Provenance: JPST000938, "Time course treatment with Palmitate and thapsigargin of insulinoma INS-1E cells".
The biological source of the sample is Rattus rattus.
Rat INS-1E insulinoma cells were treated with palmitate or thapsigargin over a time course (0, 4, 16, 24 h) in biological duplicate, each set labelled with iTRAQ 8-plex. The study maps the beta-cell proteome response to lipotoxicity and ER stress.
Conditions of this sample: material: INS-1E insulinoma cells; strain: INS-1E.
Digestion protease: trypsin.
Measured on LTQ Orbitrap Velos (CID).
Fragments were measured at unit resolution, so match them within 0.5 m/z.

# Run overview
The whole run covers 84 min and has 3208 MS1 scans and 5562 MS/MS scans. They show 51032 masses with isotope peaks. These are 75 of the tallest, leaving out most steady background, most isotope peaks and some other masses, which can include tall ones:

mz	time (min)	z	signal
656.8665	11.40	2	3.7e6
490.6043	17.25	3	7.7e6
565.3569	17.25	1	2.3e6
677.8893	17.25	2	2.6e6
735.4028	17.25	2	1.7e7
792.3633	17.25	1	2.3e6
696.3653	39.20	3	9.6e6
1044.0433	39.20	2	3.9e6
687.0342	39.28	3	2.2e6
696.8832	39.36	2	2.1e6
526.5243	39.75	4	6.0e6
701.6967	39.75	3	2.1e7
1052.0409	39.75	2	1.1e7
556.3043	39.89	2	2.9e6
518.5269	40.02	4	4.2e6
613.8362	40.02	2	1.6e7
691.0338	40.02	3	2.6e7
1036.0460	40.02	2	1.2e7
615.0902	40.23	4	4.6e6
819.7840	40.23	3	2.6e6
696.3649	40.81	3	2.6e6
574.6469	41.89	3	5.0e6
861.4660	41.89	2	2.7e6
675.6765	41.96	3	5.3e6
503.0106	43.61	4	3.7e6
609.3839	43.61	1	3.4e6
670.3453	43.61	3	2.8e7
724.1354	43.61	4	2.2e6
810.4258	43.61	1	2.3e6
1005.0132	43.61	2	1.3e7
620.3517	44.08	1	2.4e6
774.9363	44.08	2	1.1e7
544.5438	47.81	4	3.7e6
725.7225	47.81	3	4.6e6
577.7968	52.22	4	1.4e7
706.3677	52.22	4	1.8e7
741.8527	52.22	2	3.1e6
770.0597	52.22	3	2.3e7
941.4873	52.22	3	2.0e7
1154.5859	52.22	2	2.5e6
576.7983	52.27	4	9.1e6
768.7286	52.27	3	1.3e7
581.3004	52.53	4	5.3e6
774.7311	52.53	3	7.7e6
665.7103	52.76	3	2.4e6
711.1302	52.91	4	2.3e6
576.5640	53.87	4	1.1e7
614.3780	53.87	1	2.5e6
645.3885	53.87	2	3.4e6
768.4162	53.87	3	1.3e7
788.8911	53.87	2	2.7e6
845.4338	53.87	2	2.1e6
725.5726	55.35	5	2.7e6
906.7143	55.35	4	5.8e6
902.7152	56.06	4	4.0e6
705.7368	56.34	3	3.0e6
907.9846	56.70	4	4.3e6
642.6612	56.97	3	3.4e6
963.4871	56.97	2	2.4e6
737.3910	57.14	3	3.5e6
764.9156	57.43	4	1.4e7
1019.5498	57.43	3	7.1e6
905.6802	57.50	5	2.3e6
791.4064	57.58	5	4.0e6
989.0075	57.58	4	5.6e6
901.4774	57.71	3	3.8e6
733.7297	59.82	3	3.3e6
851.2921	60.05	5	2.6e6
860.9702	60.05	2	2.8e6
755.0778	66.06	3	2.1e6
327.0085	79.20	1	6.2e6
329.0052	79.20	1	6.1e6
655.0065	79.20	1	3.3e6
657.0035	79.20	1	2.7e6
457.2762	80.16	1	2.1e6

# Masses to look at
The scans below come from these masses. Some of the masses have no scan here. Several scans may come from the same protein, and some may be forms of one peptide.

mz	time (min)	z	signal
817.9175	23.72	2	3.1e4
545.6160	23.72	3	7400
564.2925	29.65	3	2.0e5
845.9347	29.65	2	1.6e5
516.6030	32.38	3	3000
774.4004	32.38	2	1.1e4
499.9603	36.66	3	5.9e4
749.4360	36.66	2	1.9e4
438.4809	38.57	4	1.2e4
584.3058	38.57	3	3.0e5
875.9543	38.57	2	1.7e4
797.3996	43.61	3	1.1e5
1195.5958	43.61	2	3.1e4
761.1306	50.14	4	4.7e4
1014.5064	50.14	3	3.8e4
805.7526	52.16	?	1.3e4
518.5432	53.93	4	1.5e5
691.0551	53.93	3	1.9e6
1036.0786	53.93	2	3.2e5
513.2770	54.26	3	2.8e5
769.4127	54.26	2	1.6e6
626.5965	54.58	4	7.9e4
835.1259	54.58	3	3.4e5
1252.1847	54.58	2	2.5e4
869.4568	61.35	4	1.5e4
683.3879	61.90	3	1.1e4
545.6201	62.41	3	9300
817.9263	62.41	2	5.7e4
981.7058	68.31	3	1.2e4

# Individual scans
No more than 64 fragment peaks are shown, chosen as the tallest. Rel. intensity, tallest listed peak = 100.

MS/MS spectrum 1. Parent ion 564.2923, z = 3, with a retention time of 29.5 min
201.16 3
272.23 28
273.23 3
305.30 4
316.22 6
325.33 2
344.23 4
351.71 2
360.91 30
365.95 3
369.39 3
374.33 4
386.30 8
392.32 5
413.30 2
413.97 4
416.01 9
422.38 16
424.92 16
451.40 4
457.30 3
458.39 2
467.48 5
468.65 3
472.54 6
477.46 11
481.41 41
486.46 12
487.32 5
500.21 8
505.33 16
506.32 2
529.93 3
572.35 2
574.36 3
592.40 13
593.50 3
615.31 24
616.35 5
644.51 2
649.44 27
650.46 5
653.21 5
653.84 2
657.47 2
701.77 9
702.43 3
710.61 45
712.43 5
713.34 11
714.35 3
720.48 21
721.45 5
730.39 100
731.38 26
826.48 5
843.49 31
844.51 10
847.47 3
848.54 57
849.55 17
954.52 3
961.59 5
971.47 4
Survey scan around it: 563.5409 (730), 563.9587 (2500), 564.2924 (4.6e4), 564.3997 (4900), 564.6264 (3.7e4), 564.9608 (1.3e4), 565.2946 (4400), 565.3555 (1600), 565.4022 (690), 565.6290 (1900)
Fragment ions:
730.39  y6
848.54  b6
710.61  b11++
481.41  b7++
843.49  y7
360.91  b5++
272.23  y2
649.44  b4
731.38  y6 M+1
615.31  y5
720.48  b5
849.55  b6 M+1
424.92  b6++
505.33  b2
422.38  y7++
592.40  b3
486.46  y8++
713.34  y6-NH3
477.46  a2 or y8-H2O++
844.51  y7 M+1
416.01  b6-H2O++
386.30  y3
721.45  b5 M+1
616.35  y5 M+1
961.59  b7
392.32  b1
971.47  y8
593.50  b3 M+1
702.43  b5-H2O
954.52  y8-NH3
714.35  y6-NH3 M+1
574.36  b3-H2O
506.32  b2 M+1
Possible sequences:
- [iTRAQ8plex]-SLSGAQIDDNNPR, probability 0.99

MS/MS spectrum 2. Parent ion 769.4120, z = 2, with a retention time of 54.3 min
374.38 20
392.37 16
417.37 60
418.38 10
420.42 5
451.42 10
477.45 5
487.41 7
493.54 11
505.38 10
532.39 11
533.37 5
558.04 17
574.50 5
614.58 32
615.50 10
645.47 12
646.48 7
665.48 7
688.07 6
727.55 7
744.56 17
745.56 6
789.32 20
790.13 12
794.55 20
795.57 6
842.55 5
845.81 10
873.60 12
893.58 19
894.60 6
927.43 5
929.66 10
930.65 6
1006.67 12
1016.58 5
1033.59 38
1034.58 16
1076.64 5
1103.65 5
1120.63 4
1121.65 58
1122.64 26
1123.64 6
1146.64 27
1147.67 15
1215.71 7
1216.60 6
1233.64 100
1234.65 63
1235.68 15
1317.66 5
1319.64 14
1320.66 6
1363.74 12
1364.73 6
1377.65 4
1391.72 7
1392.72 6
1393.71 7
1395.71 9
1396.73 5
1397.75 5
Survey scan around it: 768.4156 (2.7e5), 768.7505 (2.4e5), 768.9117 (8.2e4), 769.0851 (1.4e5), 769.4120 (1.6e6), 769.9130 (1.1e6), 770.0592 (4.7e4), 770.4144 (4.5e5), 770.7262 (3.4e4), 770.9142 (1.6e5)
Fragment ions:
417.37  y3
1121.65  b7
1033.59  y8
1146.64  y9
1122.64  b7 M+1
794.55  b4
893.58  b5
744.56  y6
1034.58  y8 M+1
392.37  b1
1147.67  y9 M+1
645.47  y5
1006.67  b6
873.60  y7
1363.74  b9
532.39  y4
418.38  y3 M+1
505.38  b2
487.41  b2-H2O
665.48  b3
727.55  y6-NH3
745.56  y6 M+1
1364.73  b9 M+1
795.57  b4 M+1
894.60  b5 M+1
1103.65  b7-H2O
533.37  y4 M+1
477.45  a2
1016.58  y8-NH3
Possible sequences:
- [iTRAQ8plex]-SIC[Carbamidomethyl]EVLDLER, probability 0.99

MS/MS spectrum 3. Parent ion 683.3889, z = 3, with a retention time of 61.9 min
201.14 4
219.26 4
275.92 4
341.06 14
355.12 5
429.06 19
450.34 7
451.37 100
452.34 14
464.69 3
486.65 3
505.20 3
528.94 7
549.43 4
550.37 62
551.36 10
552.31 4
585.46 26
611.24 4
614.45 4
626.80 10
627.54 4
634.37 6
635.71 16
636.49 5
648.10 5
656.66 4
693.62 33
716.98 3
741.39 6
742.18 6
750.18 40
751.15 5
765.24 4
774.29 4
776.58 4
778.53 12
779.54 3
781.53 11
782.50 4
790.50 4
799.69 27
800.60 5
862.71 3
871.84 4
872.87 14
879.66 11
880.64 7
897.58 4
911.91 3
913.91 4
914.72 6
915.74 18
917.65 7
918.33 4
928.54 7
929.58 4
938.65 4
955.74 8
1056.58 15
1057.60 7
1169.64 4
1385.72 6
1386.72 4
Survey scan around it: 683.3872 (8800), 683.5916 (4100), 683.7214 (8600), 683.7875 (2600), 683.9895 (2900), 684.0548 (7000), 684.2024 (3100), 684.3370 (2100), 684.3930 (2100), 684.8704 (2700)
Fragment ions:
451.37  y1
550.37  y2
750.18  b10++
693.62  b9++
799.69  b11++
585.46  b7++
635.71  b8++
1056.58  b6
452.34  y1 M+1
778.53  y4
879.66  y5
781.53  b4
551.36  y2 M+1
626.80  b8-H2O++
928.54  b5
880.64  y5 M+1
528.94  b6++
1057.60  b6 M+1
634.37  b3
1385.72  b9
790.50  b11-H2O++
275.92  y2++
1386.72  b9 M+1
929.58  b5 M+1
782.50  b4 M+1
1169.64  b7
505.20  b2
779.54  y4 M+1
Possible sequences:
- [iTRAQ8plex]-EAEFFQLTDLVK[iTRAQ8plex], probability 0.99

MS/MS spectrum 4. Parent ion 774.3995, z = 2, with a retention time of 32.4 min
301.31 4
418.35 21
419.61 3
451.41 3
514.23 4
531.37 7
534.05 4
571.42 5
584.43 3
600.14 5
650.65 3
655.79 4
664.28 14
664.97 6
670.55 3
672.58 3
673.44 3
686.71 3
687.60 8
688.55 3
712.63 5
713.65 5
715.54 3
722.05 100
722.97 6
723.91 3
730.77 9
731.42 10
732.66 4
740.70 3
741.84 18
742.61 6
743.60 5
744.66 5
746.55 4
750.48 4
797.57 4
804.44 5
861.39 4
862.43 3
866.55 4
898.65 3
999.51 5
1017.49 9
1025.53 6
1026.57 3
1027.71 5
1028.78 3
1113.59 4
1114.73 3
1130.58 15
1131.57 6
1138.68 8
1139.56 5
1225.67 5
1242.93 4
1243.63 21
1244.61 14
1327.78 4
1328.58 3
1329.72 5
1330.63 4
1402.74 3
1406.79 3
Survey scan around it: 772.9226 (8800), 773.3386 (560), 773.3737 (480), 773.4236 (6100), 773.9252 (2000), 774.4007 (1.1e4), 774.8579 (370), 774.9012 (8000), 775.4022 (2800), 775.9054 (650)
Fragment ions:
722.05  b11++
418.35  b1
1130.58  y11
1017.49  y10
687.60  b3
531.37  b2
1131.57  y11 M+1
1027.71  b7
804.44  y8
999.51  y10-H2O
1327.78  b10
861.39  y9
1113.59  y11-NH3
670.55  b3-NH3
688.55  b3 M+1
898.65  b6
1028.78  b7 M+1
862.43  y9 M+1
1114.73  y11-NH3 M+1
Possible sequences:
- [iTRAQ8plex]-LIRGPGENGEDS, probability 0.99

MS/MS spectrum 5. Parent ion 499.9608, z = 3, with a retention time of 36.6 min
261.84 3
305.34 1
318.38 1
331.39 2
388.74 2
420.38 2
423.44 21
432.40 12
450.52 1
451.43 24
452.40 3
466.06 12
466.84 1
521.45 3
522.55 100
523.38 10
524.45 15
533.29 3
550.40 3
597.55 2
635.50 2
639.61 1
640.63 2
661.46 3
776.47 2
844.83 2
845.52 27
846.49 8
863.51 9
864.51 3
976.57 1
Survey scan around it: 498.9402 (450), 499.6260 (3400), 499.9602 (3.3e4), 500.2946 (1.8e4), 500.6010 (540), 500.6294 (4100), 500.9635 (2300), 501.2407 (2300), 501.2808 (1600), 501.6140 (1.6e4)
Fragment ions:
522.55  y2
845.52  b5-H2O
451.43  y1
423.44  b5-H2O++
524.45  b7++
432.40  b5++
523.38  y2 M+1
863.51  b5
846.49  b5-H2O M+1
533.29  b2
452.40  y1 M+1
661.46  b3
864.51  b5 M+1
261.84  y2++
776.47  b4
635.50  y3
976.57  b6
Possible sequences:
- [iTRAQ8plex]-DIQDSIAK[iTRAQ8plex], probability 0.99

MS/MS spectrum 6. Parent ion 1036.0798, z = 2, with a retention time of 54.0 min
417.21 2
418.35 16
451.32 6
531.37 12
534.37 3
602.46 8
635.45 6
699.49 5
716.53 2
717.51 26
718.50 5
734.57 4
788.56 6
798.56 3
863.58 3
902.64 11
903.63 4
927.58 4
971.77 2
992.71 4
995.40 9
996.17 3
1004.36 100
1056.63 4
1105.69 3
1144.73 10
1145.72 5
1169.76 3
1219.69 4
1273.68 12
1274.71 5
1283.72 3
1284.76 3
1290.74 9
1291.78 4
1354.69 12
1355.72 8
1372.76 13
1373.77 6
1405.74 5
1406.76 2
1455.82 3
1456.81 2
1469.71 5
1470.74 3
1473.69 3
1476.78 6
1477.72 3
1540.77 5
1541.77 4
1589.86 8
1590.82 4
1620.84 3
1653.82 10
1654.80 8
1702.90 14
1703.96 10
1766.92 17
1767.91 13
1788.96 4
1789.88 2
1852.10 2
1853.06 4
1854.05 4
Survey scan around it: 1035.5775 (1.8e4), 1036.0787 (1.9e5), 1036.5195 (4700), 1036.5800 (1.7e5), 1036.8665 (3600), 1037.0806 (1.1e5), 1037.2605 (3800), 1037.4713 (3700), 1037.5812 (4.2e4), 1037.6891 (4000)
Fragment ions:
717.51  b4
418.35  b1
1372.76  b10
531.37  b2
1354.69  y9
1273.68  b9
902.64  b6
1653.82  y12
1144.73  b8
602.46  b3
1654.80  y12 M+1
1373.77  b10 M+1
451.32  y1
788.56  b5
1274.71  b9 M+1
718.50  b4 M+1
1540.77  y11
1145.72  b8 M+1
1469.71  y10
1541.77  y11 M+1
903.63  b6 M+1
1056.63  y6
927.58  y5
1283.72  y8
1473.69  b11
1455.82  b11-H2O
1169.76  y7
798.56  y4
1620.84  b12
1470.74  y10 M+1
1284.76  y8 M+1
Possible sequences:
- [iTRAQ8plex]-LLADANLEEVTM[Oxidation]K[iTRAQ8plex], probability 0.99

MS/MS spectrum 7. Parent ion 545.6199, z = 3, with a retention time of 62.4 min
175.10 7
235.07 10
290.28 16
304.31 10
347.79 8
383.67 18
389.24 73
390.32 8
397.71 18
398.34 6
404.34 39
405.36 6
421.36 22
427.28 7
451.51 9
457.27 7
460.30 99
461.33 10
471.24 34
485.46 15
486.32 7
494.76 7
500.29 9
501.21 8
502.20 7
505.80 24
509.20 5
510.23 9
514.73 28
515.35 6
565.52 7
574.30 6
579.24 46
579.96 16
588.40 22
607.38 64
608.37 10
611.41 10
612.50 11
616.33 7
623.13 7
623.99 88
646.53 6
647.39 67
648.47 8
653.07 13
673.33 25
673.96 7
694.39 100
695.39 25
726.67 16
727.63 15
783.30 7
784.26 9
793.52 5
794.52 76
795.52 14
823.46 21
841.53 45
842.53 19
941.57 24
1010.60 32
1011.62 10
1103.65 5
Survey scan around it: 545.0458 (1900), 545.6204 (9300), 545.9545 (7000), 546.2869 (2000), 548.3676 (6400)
Fragment ions:
694.39  y6
460.30  y4
623.99  b8++
794.52  b4
389.24  y3
647.39  b3
607.38  y5
841.53  y7
404.34  b1
471.24  b5++
1010.60  b6-H2O
514.73  b6++
695.39  y6 M+1
673.33  b9++
505.80  b6-H2O++
941.57  b5
588.40  b7++
421.36  y7++
823.46  y7-H2O
842.53  y7 M+1
290.28  y2
795.52  b4 M+1
304.31  y5++
461.33  y4 M+1
1011.62  b6-H2O M+1
608.37  y5 M+1
648.47  b3 M+1
347.79  y6++
390.32  y3 M+1
616.33  y10++
175.10  y1
494.76  y8++
405.36  b1 M+1
1103.65  y9
Possible sequences:
- [iTRAQ8plex]-VQDFFSFAVDR, probability 0.99

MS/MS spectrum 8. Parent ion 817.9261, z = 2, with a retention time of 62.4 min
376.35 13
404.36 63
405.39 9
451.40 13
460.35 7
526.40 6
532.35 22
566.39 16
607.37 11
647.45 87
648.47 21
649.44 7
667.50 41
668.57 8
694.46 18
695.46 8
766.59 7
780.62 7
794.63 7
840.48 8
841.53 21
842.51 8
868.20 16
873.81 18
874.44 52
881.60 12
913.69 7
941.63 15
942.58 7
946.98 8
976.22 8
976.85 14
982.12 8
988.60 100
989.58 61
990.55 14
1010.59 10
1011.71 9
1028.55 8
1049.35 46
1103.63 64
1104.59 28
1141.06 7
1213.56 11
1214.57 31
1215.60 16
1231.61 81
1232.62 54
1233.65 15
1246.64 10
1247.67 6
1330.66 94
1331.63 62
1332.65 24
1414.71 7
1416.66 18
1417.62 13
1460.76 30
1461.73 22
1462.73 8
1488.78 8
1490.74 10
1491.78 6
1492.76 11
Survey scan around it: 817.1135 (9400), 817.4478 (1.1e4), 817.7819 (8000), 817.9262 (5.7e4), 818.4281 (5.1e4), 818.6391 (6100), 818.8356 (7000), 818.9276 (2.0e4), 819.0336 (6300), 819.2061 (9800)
The same neutral mass as scan 7, in a different charge state and at about the same time. The peaks in common include that scan's b3, b4, b5, y4, y5, y6, y7 and y9.
Fragment ions:
988.60  y8
647.45  b3
1231.61  y10
1103.63  y9
404.36  b1
989.58  y8 M+1
1232.62  y10 M+1
1460.76  b10
1104.59  y9 M+1
532.35  b2
1461.73  b10 M+1
841.53  y7
648.47  b3 M+1
694.46  y6
941.63  b5
376.35  a1
1213.56  y10-H2O
607.37  y5
1246.64  b8
1010.59  b6-H2O
405.39  b1 M+1
842.51  y7 M+1
1028.55  b6
695.46  y6 M+1
766.59  a4
794.63  b4
942.58  b5 M+1
460.35  y4
913.69  a5
1247.67  b8 M+1
Possible sequences:
- [iTRAQ8plex]-VQDFFSFAVDR, probability 0.99

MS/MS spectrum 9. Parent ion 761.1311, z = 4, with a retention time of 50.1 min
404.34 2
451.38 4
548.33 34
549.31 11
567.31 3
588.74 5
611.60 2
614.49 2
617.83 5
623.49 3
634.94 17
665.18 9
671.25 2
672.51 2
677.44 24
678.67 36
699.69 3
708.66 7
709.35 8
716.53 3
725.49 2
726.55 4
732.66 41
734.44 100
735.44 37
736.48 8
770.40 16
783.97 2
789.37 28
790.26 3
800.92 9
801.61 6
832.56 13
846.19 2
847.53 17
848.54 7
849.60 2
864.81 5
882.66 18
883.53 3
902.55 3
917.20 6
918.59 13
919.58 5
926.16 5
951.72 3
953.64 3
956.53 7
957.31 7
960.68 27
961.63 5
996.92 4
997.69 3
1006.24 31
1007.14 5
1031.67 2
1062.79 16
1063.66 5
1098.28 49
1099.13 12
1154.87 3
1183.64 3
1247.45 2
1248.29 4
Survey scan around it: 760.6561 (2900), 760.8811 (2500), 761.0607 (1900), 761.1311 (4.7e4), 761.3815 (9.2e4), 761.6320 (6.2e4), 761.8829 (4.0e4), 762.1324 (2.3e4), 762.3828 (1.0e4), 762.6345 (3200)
Fragment ions:
734.44  y6
1098.28  b13++
735.44  y6 M+1
548.33  y4
1006.24  b11++
677.44  y5
882.66  b9++
847.53  y7
1062.79  b12++
918.59  y8
549.31  y4 M+1
800.92  b8++
848.54  y7 M+1
926.16  b10++
919.58  y8 M+1
451.38  y3
1154.87  b14++
404.34  b1
1031.67  y9
Possible sequences:
- [iTRAQ8plex]-VK[iTRAQ8plex]EM[Oxidation]DDEEYSC[Carbamidomethyl]IALGEPLYR, probability 0.99

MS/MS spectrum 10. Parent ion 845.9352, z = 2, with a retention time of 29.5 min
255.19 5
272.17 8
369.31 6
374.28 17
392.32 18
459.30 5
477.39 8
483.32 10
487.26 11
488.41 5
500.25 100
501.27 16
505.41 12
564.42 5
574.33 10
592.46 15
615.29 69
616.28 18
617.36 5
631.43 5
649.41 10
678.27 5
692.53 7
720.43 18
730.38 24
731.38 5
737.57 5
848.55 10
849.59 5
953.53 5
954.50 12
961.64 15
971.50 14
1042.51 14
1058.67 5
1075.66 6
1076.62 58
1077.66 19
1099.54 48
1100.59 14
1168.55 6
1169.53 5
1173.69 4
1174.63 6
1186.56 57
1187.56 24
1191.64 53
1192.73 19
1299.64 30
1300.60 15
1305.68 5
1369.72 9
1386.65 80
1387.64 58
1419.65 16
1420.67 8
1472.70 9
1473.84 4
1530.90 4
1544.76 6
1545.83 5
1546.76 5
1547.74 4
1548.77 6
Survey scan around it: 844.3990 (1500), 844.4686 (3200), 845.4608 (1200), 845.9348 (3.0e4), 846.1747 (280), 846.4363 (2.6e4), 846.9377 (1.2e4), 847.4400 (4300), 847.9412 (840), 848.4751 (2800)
The same neutral mass as scan 1, in a different charge state and at about the same time. Shared peaks include scan 1's b4, b5, b6, b7, y2, y5, y6 and y8.
Fragment ions:
500.25  y4
615.29  y5
1076.62  b8
1186.56  y11
1191.64  b9
1099.54  y10
1299.64  y12
730.38  y6
1187.56  y11 M+1
1077.66  b8 M+1
1192.73  b9 M+1
616.28  y5 M+1
392.32  b1
720.43  b5
501.27  y4 M+1
1419.65  b11
961.64  b7
592.46  b3
1300.60  y12 M+1
971.50  y8
1042.51  y9
1100.59  y10 M+1
954.50  y8-NH3
505.41  b2
487.26  b2-H2O
649.41  b4
848.55  b6
483.32  y4-NH3
574.33  b3-H2O
272.17  y2
1420.67  b11 M+1
477.39  a2
692.53  a5
1168.55  y11-H2O
1174.63  b9-NH3
369.31  y3-NH3
953.53  y8-H2O
631.43  b4-H2O
731.38  y6 M+1
255.19  y2-NH3
849.59  b6 M+1
564.42  a3
1305.68  b10
1058.67  b8-H2O
1173.69  b9-H2O
Possible sequences:
- [iTRAQ8plex]-SLSGAQIDDNNPR, probability 0.99

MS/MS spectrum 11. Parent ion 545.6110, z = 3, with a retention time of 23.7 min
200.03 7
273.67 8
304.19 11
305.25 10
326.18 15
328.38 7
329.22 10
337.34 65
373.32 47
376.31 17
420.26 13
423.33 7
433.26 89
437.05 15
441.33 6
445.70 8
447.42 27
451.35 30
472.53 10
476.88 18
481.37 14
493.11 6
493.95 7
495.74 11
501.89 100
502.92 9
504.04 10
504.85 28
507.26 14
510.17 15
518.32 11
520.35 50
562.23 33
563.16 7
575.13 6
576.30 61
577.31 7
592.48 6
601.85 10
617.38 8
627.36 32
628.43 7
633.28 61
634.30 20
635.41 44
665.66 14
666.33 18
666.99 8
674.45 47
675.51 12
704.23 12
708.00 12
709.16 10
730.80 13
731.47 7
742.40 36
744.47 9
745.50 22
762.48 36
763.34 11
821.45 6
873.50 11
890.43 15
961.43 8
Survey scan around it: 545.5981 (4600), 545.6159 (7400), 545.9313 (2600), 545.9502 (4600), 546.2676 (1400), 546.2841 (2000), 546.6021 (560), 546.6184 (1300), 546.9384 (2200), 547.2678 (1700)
Fragment ions:
501.89  b7++
433.26  y3 or b2
633.28  y5
674.45  b4
762.48  y6
562.23  y4
745.50  b5
634.30  y5 M+1
666.33  b10++
376.31  b1
890.43  y7
481.37  y8++
730.80  b11++
675.51  b4 M+1
873.50  b6
304.19  y2
518.32  a3
763.34  y6 M+1
601.85  y10++ or b9++
961.43  y8
445.70  y7++
563.16  y4 M+1
Possible sequences:
- [iTRAQ8plex]-AGLQAQEAEEER, probability 0.99

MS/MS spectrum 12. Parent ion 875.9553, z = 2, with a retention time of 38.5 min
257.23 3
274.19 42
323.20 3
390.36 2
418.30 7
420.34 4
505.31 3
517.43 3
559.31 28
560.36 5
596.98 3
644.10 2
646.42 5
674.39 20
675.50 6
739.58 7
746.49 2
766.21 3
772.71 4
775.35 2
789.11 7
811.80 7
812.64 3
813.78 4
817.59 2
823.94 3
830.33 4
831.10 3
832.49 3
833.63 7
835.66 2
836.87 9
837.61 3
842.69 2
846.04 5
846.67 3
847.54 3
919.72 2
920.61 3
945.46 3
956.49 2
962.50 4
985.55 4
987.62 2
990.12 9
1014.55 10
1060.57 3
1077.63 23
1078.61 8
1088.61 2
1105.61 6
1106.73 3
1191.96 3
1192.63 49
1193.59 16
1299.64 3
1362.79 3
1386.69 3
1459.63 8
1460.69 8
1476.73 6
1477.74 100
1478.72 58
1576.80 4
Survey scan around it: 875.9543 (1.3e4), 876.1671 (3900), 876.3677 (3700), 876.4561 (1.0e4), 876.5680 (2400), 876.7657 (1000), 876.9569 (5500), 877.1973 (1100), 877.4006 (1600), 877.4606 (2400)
Fragment ions:
1477.74  b10
1478.72  b10 M+1
1192.63  b7
274.19  y2
559.31  y5
1077.63  b6
674.39  y6
1193.59  b7 M+1
1459.63  b10-H2O
1078.61  b6 M+1
418.30  b1
1105.61  y9
675.50  y6 M+1
560.36  y5 M+1
646.42  b3
962.50  b5
1576.80  b11
257.23  y2-NH3
1106.73  y9 M+1
1362.79  b9
1060.57  b6-NH3
517.43  b2
390.36  a1
Possible sequences:
- [iTRAQ8plex]-IVEC[Carbamidomethyl]RDDGIDVR, probability 0.99

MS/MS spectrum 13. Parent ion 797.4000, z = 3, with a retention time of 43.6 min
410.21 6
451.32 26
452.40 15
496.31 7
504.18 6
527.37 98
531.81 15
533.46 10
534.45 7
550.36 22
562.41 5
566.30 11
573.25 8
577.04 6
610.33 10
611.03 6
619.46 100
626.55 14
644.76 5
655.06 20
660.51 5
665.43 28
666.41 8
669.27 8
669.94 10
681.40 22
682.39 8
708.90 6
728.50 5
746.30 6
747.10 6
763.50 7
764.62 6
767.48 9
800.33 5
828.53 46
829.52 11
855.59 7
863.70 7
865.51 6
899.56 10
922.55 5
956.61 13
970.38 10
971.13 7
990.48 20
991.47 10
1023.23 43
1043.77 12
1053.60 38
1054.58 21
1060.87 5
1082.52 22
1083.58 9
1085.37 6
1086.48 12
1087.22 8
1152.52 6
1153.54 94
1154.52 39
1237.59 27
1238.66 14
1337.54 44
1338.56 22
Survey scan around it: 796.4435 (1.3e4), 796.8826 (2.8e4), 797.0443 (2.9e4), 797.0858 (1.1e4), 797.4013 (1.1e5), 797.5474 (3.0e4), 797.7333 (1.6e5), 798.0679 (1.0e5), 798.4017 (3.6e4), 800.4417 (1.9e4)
Fragment ions:
619.46  y9++
527.37  y7++
1153.54  b8
828.53  y4
1337.54  b10
1154.52  b8 M+1
1053.60  y7
665.43  y3
1237.59  y9
451.32  y1
550.36  y2
1082.52  b7
1338.56  b10 M+1
681.40  b3
1054.58  y7 M+1
655.06  y10++
1238.66  y9 M+1
956.61  y6
566.30  b2
829.52  y4 M+1
533.46  y2-NH3
970.38  b16++ or y16++
610.33  y9-H2O++
899.56  y5
1083.58  b7 M+1
682.39  b3 M+1
669.27  b10++
666.41  y3 M+1
855.59  y14++
763.50  y12++
746.30  b12++
708.90  b11-H2O++
865.51  b5
922.55  b6
660.51  b10-H2O++
Possible sequences:
- [iTRAQ8plex]-FNDPSGC[Carbamidomethyl]APSPGAYDVK[iTRAQ8plex], probability 0.99

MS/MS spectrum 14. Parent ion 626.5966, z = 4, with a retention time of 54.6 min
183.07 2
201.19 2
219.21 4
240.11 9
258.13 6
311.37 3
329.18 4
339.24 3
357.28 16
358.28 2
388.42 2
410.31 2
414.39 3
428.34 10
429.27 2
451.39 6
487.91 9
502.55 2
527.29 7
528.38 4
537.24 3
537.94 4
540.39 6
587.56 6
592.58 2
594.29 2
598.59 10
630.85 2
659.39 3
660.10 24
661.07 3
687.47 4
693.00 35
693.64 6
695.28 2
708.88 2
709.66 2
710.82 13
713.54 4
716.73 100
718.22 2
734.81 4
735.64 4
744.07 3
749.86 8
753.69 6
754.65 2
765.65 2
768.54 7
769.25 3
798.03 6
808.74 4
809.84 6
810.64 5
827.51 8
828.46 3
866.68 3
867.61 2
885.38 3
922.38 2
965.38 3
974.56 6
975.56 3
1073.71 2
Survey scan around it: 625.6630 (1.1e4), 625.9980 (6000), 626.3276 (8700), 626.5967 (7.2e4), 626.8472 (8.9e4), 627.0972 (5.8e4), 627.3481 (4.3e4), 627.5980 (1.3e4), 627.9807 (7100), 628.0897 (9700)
Fragment ions:
716.73  y14+++
693.00  y13+++
660.10  y12+++
357.28  b4
710.82  y14-H2O+++ or y14-NH3+++
598.59  y2
428.34  b5
240.11  b3-H2O
487.91  y5++
827.51  y4
527.29  b6
974.56  y5
451.39  y1
258.13  b3
713.54  y3
339.24  b4-H2O
975.56  y5 M+1
828.46  y4 M+1
429.27  b5 M+1
358.28  b4 M+1
1073.71  y6
201.19  b2
Possible sequences:
- [Acetyl]-ASGVAVSDGVIK[iTRAQ8plex]VFNDM[Oxidation]K[iTRAQ8plex], probability 0.99

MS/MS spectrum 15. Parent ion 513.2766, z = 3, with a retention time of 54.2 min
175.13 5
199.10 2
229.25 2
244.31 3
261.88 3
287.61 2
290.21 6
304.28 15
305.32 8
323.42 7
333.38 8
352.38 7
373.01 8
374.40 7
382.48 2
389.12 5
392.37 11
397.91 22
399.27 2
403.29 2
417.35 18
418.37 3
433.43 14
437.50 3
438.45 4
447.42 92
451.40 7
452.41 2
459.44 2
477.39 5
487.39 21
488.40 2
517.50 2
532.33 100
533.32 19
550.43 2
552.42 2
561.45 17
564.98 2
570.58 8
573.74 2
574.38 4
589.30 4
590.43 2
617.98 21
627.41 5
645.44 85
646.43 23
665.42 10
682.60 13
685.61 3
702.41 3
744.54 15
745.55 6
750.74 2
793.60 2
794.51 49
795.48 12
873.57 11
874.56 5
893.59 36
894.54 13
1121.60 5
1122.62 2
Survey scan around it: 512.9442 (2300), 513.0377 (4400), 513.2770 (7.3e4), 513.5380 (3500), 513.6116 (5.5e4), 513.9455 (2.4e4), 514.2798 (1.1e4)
Same neutral mass as scan 2, at another charge and at about the same time. Shared peaks include that scan's b4, b5, b7, y3, y4, y5, y6 and y7.
Fragment ions:
532.33  y4
447.42  b5++
645.44  y5
794.51  b4
893.59  b5
646.43  y5 M+1
397.91  b4++
617.98  b8++
487.39  b2-H2O
533.32  y4 M+1
417.35  y3
561.45  b7++
744.54  y6
304.28  y2
682.60  b9++
894.54  b5 M+1
795.48  b4 M+1
392.37  b1
873.57  y7
665.42  b3
373.01  y6++
323.42  y5++
745.55  y6 M+1
1121.60  b7
627.41  y5-H2O
874.56  y7 M+1
175.13  y1
477.39  a2
438.45  b5-H2O++
437.50  y7++
418.37  y3 M+1
488.40  b2-H2O M+1
552.42  b7-H2O++
564.98  y9-H2O++
399.27  y3-H2O
1122.62  b7 M+1
Possible sequences:
- [iTRAQ8plex]-SIC[Carbamidomethyl]EVLDLER, probability 0.99

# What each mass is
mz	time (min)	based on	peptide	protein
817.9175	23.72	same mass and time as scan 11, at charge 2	[iTRAQ8plex]-AGLQAQEAEEER	Syne2
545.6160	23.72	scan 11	[iTRAQ8plex]-AGLQAQEAEEER	Syne2
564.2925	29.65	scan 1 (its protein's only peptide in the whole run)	[iTRAQ8plex]-SLSGAQIDDNNPR	Crmp1 (rests on one peptide)
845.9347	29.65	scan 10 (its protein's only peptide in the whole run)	[iTRAQ8plex]-SLSGAQIDDNNPR	Crmp1 (rests on one peptide)
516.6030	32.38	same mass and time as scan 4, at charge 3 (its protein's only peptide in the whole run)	[iTRAQ8plex]-LIRGPGENGEDS	Protein tyrosine kinase 9-like (A6-related protein) (Predicted), isoform CRA_a (A6I2Q0) (rests on one peptide)
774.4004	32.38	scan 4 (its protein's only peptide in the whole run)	[iTRAQ8plex]-LIRGPGENGEDS	Protein tyrosine kinase 9-like (A6-related protein) (Predicted), isoform CRA_a (A6I2Q0) (rests on one peptide)
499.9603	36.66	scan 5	[iTRAQ8plex]-DIQDSIAK[iTRAQ8plex]	Syne2
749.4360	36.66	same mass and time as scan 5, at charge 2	[iTRAQ8plex]-DIQDSIAK[iTRAQ8plex]	Syne2
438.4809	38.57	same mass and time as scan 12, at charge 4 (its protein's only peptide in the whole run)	[iTRAQ8plex]-IVEC[Carbamidomethyl]RDDGIDVR	Hectd3 (rests on one peptide)
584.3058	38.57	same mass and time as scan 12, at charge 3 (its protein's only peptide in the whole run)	[iTRAQ8plex]-IVEC[Carbamidomethyl]RDDGIDVR	Hectd3 (rests on one peptide)
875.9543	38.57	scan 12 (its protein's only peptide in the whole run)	[iTRAQ8plex]-IVEC[Carbamidomethyl]RDDGIDVR	Hectd3 (rests on one peptide)
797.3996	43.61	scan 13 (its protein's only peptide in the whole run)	[iTRAQ8plex]-FNDPSGC[Carbamidomethyl]APSPGAYDVK[iTRAQ8plex]	Hmmr (rests on one peptide)
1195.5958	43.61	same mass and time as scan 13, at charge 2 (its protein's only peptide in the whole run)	[iTRAQ8plex]-FNDPSGC[Carbamidomethyl]APSPGAYDVK[iTRAQ8plex]	Hmmr (rests on one peptide)
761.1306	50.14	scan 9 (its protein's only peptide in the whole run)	[iTRAQ8plex]-VK[iTRAQ8plex]EM[Oxidation]DDEEYSC[Carbamidomethyl]IALGEPLYR	Pick1 (rests on one peptide)
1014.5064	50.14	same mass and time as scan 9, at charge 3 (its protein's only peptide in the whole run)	[iTRAQ8plex]-VK[iTRAQ8plex]EM[Oxidation]DDEEYSC[Carbamidomethyl]IALGEPLYR	Pick1 (rests on one peptide)
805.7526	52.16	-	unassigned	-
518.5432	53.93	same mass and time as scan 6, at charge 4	[iTRAQ8plex]-LLADANLEEVTM[Oxidation]K[iTRAQ8plex]	Dek
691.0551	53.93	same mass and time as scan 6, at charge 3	[iTRAQ8plex]-LLADANLEEVTM[Oxidation]K[iTRAQ8plex]	Dek
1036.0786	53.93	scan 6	[iTRAQ8plex]-LLADANLEEVTM[Oxidation]K[iTRAQ8plex]	Dek
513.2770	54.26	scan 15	[iTRAQ8plex]-SIC[Carbamidomethyl]EVLDLER	Dek
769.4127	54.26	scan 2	[iTRAQ8plex]-SIC[Carbamidomethyl]EVLDLER	Dek
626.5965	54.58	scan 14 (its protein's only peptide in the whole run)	[Acetyl]-ASGVAVSDGVIK[iTRAQ8plex]VFNDM[Oxidation]K[iTRAQ8plex]	Cfl1 (rests on one peptide)
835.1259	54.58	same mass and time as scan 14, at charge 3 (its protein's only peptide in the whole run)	[Acetyl]-ASGVAVSDGVIK[iTRAQ8plex]VFNDM[Oxidation]K[iTRAQ8plex]	Cfl1 (rests on one peptide)
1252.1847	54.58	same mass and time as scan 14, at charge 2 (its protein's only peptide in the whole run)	[Acetyl]-ASGVAVSDGVIK[iTRAQ8plex]VFNDM[Oxidation]K[iTRAQ8plex]	Cfl1 (rests on one peptide)
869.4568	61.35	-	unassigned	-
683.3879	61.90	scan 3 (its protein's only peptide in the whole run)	[iTRAQ8plex]-EAEFFQLTDLVK[iTRAQ8plex]	Kctd8 (rests on one peptide)
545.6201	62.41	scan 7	[iTRAQ8plex]-VQDFFSFAVDR	Dock11
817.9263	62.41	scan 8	[iTRAQ8plex]-VQDFFSFAVDR	Dock11
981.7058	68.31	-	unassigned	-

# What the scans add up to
- Scans 2, 6 and 15: 2 peptides of Protein DEK (Dek, Q6AXS3, Rattus norvegicus). These scans cover residues 161-170 and 335-347 of its 378 residues.
- Scans 5 and 11: 2 peptides of Nesprin-2 (Syne2, A0A8I5ZNW6, Rattus norvegicus). These scans cover residues 1271-1278 and 3349-3360 of its 6900 residues.